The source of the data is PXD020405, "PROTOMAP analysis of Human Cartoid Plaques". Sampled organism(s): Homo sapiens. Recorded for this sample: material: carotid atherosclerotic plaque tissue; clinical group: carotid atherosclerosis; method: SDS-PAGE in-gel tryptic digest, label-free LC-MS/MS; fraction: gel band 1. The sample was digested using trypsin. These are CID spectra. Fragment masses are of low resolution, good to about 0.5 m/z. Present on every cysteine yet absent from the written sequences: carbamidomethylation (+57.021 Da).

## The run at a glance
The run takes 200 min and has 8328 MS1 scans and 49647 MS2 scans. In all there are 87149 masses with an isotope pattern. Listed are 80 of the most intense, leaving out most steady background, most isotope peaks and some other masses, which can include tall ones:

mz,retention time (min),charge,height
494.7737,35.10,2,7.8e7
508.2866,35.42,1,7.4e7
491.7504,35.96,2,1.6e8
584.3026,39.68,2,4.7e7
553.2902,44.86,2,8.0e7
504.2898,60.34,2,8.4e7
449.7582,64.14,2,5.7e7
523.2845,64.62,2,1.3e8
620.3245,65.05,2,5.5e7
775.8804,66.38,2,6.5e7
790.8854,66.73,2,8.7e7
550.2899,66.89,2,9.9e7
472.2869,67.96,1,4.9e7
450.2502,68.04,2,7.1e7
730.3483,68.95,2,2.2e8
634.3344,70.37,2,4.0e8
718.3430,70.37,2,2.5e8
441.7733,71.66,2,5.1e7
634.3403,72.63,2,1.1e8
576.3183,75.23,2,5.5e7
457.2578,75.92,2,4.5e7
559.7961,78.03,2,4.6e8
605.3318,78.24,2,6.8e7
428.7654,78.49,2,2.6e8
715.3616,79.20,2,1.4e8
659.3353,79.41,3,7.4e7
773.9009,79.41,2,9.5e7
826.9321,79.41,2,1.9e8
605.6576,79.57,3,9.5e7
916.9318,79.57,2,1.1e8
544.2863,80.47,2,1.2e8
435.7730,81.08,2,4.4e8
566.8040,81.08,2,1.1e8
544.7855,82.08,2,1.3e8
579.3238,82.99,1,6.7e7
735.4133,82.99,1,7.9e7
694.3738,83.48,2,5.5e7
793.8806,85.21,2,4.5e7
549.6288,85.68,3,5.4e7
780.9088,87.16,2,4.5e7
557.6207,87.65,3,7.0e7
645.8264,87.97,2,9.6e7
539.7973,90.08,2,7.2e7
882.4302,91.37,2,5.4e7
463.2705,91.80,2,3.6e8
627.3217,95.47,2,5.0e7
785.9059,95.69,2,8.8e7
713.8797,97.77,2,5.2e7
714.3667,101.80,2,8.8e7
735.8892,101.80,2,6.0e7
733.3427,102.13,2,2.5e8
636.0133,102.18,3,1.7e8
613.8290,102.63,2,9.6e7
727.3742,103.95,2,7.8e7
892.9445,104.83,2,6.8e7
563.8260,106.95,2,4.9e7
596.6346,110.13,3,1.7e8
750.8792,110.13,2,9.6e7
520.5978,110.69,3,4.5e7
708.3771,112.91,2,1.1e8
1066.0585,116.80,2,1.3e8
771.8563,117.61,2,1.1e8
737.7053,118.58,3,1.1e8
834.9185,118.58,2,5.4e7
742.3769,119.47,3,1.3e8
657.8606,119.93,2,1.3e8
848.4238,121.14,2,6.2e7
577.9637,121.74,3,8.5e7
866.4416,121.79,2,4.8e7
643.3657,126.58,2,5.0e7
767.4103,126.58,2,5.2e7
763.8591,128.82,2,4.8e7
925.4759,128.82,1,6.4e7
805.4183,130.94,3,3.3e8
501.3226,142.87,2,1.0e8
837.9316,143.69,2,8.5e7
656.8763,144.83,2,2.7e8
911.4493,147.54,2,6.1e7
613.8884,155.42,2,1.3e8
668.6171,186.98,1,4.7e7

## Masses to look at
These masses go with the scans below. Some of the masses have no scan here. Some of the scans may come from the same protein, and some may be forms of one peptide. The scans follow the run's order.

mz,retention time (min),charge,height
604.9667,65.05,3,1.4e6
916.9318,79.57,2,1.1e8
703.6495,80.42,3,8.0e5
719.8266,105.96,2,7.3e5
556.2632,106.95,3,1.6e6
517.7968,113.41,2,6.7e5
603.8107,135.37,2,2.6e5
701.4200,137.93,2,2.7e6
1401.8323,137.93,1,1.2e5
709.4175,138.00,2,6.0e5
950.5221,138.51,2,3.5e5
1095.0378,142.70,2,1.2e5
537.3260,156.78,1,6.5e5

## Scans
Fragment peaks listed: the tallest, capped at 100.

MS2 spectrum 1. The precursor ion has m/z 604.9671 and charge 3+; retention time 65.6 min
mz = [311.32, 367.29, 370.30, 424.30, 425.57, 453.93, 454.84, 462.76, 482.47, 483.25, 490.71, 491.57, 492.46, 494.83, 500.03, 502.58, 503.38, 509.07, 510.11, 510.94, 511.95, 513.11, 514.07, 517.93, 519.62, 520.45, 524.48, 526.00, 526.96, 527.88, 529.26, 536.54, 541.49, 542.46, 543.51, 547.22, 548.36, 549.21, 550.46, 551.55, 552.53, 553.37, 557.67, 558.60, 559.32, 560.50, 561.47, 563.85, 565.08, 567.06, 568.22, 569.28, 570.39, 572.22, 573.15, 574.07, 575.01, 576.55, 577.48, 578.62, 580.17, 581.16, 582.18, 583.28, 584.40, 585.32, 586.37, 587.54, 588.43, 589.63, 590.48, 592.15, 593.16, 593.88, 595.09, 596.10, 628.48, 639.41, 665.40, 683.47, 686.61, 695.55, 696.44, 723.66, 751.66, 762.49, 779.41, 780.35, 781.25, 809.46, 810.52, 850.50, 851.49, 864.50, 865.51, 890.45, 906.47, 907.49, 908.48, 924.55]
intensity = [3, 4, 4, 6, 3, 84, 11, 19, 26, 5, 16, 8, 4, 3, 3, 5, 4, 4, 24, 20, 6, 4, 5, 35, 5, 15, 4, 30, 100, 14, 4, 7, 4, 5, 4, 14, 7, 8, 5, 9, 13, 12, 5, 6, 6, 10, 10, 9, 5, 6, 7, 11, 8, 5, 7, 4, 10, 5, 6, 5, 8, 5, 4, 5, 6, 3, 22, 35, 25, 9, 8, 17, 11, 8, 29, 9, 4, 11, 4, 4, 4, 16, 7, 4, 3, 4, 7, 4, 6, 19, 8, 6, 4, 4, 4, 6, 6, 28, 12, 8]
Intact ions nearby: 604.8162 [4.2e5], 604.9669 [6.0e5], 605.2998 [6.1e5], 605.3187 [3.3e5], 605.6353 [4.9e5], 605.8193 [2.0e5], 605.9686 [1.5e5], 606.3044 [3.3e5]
Peptide: VGPP(+15.99)GPSGNAGPP(+15.99)GPP(+15.99)GPAGK
Probability correct: 0.60
Runners-up: VGPP(+15.99)GPSGNAGPP(+15.99)GPPGP(+15.99)AGK [0.05]; none of these [0.35]
Source protein: Collagen alpha-1(I) chain (COL1A1, P02452), if the peptide is right
Peak annotations (top candidate): 367.29: b4, 424.30: b5, 453.93: y10++, 482.47: y11++, 517.93: y12++, 575.01: y13++, 587.54: b14++, 639.41: y7, 665.40: b8, 695.55: y16++, 779.41: b9, 809.46: y9, 810.52: y9 13C, 850.50: b10, 851.49: b10 13C, 906.47: y10, 907.49: b11, 908.48: b11 13C

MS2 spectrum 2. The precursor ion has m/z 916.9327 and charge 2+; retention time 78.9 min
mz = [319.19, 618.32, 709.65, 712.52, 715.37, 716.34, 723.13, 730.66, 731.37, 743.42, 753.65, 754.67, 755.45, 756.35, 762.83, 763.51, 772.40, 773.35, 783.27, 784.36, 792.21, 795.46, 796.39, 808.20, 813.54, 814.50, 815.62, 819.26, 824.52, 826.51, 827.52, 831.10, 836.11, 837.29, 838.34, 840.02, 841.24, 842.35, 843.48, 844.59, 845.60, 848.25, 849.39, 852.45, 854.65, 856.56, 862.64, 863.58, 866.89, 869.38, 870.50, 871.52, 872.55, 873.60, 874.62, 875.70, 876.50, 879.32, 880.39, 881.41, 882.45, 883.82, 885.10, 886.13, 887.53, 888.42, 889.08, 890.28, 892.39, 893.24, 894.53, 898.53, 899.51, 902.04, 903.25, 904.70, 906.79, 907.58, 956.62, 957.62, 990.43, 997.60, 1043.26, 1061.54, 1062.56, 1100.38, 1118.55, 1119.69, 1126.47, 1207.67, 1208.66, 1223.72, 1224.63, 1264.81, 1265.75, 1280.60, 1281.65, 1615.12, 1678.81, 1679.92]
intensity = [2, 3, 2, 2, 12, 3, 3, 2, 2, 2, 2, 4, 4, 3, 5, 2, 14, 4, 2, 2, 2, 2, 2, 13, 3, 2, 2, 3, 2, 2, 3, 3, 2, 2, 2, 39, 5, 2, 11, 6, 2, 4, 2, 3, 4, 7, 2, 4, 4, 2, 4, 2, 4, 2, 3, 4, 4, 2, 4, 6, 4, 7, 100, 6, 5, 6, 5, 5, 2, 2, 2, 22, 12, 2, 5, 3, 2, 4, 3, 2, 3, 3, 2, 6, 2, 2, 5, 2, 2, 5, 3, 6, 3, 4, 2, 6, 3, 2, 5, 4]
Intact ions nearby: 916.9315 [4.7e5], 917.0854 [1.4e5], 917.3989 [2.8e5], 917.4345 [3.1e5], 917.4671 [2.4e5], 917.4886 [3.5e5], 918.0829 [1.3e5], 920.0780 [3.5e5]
Peptide: GPP(+15.99)GPMGPP(+15.99)GLAGPP(+15.99)GESGR
Probability correct: 0.50
Runners-up: GPPGPM(+15.99)GPP(+15.99)GLAGPP(+15.99)GESGR [0.15]; GPP(+15.99)GPM(+15.99)GPPGLAGPP(+15.99)GESGR [0.05]; none of these [0.30]
Source protein: Collagen alpha-1(I) chain (COL1A1, P02452), if the peptide is right
Peak annotations (top candidate): 319.19: y3, 618.32: y6, 715.37: y7, 716.34: y7 13C, 772.40: y8, 773.35: y8 13C, 840.02: y18++, 843.48: y9, 844.59: y9 13C, 888.42: y19++, 990.43: b11, 1061.54: b12, 1062.56: b12 13C, 1118.55: b13, 1119.69: b13 13C, 1223.72: y13, 1224.63: y13 13C, 1280.60: y14, 1281.65: y14 13C, 1678.81: y18, 1679.92: y18 13C

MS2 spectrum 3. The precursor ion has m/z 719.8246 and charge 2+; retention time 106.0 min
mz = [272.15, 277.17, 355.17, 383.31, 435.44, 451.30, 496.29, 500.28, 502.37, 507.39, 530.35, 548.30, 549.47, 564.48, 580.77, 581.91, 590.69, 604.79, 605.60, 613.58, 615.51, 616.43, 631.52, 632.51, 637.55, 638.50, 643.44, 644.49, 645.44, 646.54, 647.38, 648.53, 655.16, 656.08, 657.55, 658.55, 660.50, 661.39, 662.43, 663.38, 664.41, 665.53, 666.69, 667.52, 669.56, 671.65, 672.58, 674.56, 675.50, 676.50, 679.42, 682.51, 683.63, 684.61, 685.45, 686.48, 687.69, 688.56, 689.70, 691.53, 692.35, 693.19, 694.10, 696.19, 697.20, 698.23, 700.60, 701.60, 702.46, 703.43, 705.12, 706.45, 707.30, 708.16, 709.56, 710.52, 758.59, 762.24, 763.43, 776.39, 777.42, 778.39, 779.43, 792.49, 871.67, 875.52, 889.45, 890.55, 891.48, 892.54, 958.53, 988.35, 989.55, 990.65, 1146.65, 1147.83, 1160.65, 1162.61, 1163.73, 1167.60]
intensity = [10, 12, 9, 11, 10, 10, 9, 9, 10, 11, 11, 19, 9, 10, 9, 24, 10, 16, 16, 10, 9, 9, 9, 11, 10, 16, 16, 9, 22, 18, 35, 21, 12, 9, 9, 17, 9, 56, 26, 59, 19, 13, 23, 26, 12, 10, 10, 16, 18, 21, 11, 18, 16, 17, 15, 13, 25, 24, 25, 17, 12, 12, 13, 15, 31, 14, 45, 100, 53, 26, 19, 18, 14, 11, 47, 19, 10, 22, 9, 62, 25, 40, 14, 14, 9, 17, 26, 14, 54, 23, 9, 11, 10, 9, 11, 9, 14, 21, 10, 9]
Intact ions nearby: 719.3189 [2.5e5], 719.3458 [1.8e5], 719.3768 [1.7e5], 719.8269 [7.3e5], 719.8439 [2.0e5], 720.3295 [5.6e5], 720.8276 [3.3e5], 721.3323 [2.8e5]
Peptide: FEDGVLDP(+15.99)DYPR
Probability correct: 0.50
Runners-up: FEDGVLDPDYP(+15.99)R [0.15]; none of these [0.35]
Source protein: Vitronectin (VTN, P04004), if the peptide is right
Peak annotations (top candidate): 272.15: y2, 277.17: b2, 530.35: b5-H2O, 548.30: b5, 661.39: b6, 662.43: b6 13C, 663.38: y5, 664.41: y5 13C, 776.39: b7, 777.42: b7 13C, 778.39: y6, 779.43: y6 13C, 889.45: b8, 890.55: b8 13C, 891.48: y7, 892.54: y7 13C, 1162.61: y10, 1163.73: y10 13C, 1167.60: b10

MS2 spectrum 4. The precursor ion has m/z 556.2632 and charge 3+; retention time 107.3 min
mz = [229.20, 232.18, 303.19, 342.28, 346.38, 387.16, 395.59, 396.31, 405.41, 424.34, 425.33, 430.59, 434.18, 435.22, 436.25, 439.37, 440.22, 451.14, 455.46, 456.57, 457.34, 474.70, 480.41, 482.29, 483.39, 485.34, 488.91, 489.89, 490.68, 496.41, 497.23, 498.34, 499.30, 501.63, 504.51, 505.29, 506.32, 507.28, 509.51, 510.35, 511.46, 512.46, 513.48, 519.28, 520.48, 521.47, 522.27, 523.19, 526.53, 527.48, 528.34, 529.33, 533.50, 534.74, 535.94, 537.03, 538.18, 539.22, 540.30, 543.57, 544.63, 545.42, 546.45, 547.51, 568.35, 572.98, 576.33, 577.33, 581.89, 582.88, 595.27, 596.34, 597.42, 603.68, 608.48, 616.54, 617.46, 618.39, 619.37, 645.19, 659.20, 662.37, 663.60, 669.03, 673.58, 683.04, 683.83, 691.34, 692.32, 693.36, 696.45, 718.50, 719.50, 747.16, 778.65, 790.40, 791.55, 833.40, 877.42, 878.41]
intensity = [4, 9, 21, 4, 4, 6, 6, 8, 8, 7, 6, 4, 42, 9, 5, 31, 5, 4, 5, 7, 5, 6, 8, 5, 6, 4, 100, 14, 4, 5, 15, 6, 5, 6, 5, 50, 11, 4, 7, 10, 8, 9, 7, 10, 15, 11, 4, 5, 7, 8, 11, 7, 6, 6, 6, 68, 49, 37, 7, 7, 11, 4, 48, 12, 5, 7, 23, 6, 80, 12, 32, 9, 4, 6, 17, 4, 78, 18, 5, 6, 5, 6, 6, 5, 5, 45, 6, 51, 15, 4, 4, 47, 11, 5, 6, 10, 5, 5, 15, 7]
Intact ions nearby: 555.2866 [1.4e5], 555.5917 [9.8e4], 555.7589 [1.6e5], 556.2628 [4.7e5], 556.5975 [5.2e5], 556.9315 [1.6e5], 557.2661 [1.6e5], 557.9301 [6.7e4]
Peptide: DWHGVPGQVDAAMAGR
Probability correct: 0.99
Source protein: Vitronectin (VTN, P04004)
Peak annotations: 232.18: y2, 303.19: y3, 434.18: y4, 435.22: y4 13C, 439.37: b8++, 488.91: b9++, 505.29: y5, 506.32: y5 13C, 537.03: y11++, 546.45: b10++, 576.33: y6, 577.33: y6 13C, 581.89: b11++, 595.27: b5, 596.34: b5 13C, 608.48: b12-H2O++, 617.46: b12++, 683.04: b13++, 691.34: y7, 718.50: b14++, 790.40: y8, 791.55: y8 13C, 877.42: b8, 878.41: b8 13C

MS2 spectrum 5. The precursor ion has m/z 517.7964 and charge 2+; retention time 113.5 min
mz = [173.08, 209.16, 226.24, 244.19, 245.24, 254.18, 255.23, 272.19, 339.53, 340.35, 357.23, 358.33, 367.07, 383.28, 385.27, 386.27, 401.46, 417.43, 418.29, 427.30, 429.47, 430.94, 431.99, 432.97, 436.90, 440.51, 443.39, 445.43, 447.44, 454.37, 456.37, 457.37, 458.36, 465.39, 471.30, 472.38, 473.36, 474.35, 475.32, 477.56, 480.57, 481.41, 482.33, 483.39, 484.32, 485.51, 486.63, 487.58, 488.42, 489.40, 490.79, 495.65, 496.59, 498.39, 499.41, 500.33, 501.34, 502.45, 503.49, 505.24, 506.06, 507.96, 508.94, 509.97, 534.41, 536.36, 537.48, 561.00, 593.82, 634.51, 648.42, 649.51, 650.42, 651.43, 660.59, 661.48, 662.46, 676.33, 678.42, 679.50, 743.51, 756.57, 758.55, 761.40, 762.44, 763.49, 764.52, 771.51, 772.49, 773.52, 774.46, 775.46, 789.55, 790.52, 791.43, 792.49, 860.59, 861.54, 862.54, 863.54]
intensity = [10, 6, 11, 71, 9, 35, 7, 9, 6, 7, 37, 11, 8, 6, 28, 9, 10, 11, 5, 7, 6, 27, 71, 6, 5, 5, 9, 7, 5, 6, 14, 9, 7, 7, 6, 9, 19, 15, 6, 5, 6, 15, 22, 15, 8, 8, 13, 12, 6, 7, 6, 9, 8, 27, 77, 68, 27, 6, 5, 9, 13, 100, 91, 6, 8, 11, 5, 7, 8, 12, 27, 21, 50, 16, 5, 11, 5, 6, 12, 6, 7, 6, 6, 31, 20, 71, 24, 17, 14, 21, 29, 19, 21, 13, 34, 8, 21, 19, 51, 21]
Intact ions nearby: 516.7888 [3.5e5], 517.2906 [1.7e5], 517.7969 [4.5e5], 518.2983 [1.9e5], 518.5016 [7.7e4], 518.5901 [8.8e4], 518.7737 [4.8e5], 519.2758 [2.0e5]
Peptide: not identified

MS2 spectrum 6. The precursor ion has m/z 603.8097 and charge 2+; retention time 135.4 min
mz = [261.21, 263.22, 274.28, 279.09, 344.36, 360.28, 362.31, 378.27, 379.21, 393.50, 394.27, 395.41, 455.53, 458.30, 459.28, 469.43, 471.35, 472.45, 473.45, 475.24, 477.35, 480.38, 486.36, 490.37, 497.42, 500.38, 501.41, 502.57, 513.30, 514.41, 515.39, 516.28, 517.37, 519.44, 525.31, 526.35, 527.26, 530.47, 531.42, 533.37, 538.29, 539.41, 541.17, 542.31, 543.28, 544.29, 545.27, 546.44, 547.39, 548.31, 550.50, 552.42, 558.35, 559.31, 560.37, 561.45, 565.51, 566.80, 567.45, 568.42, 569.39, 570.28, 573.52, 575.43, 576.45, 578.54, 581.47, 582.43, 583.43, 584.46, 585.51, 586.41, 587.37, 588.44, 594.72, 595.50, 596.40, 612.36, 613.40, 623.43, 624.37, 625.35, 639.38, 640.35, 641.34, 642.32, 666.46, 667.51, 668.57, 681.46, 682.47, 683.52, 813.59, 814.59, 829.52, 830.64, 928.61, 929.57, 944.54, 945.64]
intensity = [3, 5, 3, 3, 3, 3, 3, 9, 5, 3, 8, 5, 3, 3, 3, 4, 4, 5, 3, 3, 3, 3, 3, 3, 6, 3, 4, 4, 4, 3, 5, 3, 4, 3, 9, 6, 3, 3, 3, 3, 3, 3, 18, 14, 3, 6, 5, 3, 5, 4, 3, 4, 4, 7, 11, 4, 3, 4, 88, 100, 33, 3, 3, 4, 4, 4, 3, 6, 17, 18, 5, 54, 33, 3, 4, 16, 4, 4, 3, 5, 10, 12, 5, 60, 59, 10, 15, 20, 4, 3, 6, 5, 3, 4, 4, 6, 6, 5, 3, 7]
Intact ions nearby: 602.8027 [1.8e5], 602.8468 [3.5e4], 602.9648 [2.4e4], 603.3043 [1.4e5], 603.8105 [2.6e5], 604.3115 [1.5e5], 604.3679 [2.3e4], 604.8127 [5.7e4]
Peptide: no confident match

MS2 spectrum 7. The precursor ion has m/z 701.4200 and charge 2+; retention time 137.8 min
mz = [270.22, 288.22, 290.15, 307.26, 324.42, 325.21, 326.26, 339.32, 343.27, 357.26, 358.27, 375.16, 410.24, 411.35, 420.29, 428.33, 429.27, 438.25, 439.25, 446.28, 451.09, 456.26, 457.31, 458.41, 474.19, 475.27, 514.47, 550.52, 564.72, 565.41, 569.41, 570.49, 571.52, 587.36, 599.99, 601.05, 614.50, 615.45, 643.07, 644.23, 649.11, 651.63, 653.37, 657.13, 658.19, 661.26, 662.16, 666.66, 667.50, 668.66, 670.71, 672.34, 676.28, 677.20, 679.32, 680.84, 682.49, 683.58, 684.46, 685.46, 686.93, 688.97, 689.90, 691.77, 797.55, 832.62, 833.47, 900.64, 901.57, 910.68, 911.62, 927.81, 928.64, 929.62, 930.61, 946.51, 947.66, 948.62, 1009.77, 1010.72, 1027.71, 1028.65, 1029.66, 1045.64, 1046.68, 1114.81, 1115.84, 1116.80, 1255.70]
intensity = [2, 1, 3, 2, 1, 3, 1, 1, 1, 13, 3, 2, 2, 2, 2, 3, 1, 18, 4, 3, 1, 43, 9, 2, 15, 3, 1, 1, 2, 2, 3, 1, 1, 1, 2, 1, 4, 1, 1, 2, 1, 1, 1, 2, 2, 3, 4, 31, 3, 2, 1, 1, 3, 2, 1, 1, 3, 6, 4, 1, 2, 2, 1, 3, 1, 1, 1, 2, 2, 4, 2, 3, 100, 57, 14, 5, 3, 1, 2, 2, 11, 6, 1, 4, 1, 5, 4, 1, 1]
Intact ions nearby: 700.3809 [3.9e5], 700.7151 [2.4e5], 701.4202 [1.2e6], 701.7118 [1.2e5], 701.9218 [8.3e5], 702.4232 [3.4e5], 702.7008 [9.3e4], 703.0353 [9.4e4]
Peptide: SSLSVPYVIVPLK
Probability correct: 0.99
Source protein: Complement C3 (C3, P01024)
Peak annotations: 270.22: b3-H2O, 357.26: y3, 358.27: y3 13C, 375.16: b4, 438.25: y4-H2O, 446.28: a5, 456.26: y4 or b5-H2O, 474.19: b5, 475.27: b5 13C, 569.41: y5, 570.49: y5 13C, 614.50: y11++, 910.68: y8-H2O, 928.64: y8, 929.62: y8 13C, 946.51: b9, 947.66: b9 13C, 1027.71: y9, 1028.65: y9 13C, 1045.64: b10, 1046.68: b10 13C

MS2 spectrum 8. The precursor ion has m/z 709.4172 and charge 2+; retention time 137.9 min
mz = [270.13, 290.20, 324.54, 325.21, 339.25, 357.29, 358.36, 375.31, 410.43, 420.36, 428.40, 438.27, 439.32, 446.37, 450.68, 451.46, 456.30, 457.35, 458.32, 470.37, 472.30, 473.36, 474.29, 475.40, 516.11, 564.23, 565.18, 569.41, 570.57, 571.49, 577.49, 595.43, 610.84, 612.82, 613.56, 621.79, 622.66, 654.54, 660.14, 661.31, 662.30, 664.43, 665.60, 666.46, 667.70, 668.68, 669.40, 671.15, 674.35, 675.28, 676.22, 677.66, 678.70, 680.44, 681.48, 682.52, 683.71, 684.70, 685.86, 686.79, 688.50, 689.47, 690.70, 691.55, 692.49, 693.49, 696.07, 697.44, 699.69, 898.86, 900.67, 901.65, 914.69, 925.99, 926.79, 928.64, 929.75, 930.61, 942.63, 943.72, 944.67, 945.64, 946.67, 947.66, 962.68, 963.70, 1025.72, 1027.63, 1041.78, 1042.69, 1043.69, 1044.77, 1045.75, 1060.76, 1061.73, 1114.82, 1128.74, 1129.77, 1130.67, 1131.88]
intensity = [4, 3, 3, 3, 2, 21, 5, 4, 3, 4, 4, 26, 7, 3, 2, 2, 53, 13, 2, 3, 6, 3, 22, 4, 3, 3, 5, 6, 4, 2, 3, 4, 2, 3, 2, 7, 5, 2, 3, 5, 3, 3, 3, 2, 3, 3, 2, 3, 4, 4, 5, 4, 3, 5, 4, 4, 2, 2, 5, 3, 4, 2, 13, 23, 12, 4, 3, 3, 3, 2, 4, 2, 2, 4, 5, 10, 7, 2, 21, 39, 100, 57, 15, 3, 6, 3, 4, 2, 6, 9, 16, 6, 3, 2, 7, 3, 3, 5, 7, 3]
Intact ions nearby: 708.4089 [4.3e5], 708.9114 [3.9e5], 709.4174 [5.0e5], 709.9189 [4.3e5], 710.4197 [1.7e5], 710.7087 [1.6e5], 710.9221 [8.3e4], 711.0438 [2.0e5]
Peptide: SSLSVP(+15.99)YVIVPLK
Probability correct: 0.40
Runners-up: SSLSVPYVIVP(+15.99)LK [0.15]; none of these [0.45]
Source protein: Complement C3 (C3, P01024), if the peptide is right
Peak annotations (top candidate): 270.13: b3-H2O, 339.25: y3-H2O, 357.29: y3, 358.36: y3 13C, 375.31: b4, 438.27: y4-H2O, 446.37: a5, 456.30: y4 or b5-H2O, 474.29: b5, 475.40: b5 13C, 944.67: y8, 945.64: y8 13C, 1043.69: y9, 1044.77: y9 13C

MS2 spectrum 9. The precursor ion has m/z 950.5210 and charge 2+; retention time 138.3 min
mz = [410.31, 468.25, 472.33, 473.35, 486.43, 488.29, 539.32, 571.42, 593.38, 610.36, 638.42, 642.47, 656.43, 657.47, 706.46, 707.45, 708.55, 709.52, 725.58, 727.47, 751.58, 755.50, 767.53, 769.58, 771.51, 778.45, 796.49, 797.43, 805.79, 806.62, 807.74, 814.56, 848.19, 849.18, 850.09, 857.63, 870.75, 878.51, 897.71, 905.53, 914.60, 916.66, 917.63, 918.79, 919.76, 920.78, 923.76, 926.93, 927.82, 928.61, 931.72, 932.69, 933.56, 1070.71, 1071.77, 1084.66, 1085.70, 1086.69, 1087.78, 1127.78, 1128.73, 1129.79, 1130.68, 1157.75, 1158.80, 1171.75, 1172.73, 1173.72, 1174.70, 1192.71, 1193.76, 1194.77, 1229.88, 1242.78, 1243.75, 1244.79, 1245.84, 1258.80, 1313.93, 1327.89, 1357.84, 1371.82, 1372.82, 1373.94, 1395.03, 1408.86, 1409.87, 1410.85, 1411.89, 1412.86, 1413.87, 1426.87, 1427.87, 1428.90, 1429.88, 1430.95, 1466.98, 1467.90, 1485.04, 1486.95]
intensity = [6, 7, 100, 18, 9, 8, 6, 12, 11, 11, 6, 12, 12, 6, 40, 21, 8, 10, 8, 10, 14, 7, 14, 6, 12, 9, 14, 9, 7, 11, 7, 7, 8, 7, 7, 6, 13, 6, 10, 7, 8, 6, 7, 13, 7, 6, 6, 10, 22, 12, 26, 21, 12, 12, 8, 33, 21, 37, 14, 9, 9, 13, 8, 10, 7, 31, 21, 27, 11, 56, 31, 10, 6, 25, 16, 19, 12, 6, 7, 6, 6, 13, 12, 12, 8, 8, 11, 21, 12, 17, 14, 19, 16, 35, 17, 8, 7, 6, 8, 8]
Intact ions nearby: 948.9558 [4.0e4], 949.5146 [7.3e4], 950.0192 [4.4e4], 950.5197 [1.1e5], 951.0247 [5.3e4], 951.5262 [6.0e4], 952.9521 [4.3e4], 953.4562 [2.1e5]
Peptide: VSVQLEASP(+15.99)AFLAVPVEK
Probability correct: 0.55
Runners-up: none of these [0.45]
Source protein: Alpha-2-macroglobulin (A2M, P01023), if the peptide is right
Peak annotations: 472.33: y4, 473.35: y4 13C, 571.42: y5, 638.42: b6-H2O, 642.47: y6, 656.43: b6, 657.47: b6 13C, 709.52: b7-H2O, 727.47: b7, 755.50: y7, 796.49: b8-H2O, 814.56: b8, 857.63: y16++, 1086.69: y10, 1087.78: y10 13C, 1173.72: y11, 1174.70: y11 13C, 1244.79: y12, 1245.84: y12 13C, 1258.80: b12, 1373.94: y13, 1410.85: b14-H2O, 1411.89: b14-H2O 13C, 1428.90: b14, 1429.88: b14 13C, 1486.95: y14

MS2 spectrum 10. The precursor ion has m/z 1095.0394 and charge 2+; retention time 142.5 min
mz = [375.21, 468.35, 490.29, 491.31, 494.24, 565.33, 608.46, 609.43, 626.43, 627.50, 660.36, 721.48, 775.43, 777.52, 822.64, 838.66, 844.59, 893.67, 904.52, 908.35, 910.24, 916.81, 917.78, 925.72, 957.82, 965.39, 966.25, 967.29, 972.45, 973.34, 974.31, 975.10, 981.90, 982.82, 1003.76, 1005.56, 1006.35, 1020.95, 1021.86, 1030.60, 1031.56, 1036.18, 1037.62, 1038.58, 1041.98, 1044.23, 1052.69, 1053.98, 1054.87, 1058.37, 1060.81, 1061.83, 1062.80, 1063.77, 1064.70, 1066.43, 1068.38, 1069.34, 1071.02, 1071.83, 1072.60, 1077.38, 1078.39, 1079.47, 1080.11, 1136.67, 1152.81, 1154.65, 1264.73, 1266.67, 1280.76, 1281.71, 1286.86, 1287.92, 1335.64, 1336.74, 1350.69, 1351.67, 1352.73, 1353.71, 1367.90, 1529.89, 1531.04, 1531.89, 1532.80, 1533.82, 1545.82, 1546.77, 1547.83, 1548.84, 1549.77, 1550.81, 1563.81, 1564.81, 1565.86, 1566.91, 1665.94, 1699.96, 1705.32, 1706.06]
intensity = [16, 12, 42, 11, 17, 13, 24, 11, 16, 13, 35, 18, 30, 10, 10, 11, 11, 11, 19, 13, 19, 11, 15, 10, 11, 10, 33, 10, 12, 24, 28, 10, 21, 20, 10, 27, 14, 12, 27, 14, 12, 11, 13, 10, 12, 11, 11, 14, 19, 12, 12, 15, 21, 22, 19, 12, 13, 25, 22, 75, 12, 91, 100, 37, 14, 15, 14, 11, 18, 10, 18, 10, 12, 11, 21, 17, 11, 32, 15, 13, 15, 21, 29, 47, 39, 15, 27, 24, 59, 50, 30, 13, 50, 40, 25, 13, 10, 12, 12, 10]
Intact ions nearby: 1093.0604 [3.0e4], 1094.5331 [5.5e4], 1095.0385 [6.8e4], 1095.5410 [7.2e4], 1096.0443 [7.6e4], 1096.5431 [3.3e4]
Peptide: ILLQGTP(+15.99)VAQM(+15.99)TEDAVDAER
Probability correct: 0.70
Runners-up: none of these [0.30]
Source protein: Complement C3 (C3, P01024), if the peptide is right
Peak annotations: 375.21: y3, 468.35: b4, 490.29: y4, 491.31: y4 13C, 608.46: b6-H2O, 626.43: b6, 660.36: y6, 721.48: b7-H2O, 775.43: y7, 838.66: b8, 904.52: y8, 925.72: y17++, 1005.56: y9, 1037.62: b10, 1351.67: y12, 1352.73: y12 13C, 1529.89: b14, 1563.81: y14, 1564.81: y14 13C, 1699.96: b16

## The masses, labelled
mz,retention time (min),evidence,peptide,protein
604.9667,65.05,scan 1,VGPP(+15.99)GPSGNAGPP(+15.99)GPP(+15.99)GPAGK (uncertain),"COL1A1, if the peptide is right"
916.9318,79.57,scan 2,GPP(+15.99)GPMGPP(+15.99)GLAGPP(+15.99)GESGR (only a guess),"COL1A1, if the peptide is right"
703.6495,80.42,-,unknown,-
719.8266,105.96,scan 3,FEDGVLDP(+15.99)DYPR (uncertain),"VTN, if the peptide is right"
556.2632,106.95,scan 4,DWHGVPGQVDAAMAGR,VTN
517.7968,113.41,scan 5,unknown,-
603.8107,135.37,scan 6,unknown,-
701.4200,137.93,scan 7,SSLSVPYVIVPLK,C3
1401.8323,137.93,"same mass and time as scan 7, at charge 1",SSLSVPYVIVPLK,C3
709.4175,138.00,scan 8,SSLSVP(+15.99)YVIVPLK (only a guess),"C3, if the peptide is right"
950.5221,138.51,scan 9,VSVQLEASP(+15.99)AFLAVPVEK (uncertain),"A2M, if the peptide is right"
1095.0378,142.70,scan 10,ILLQGTP(+15.99)VAQM(+15.99)TEDAVDAER (uncertain),"C3, if the peptide is right"
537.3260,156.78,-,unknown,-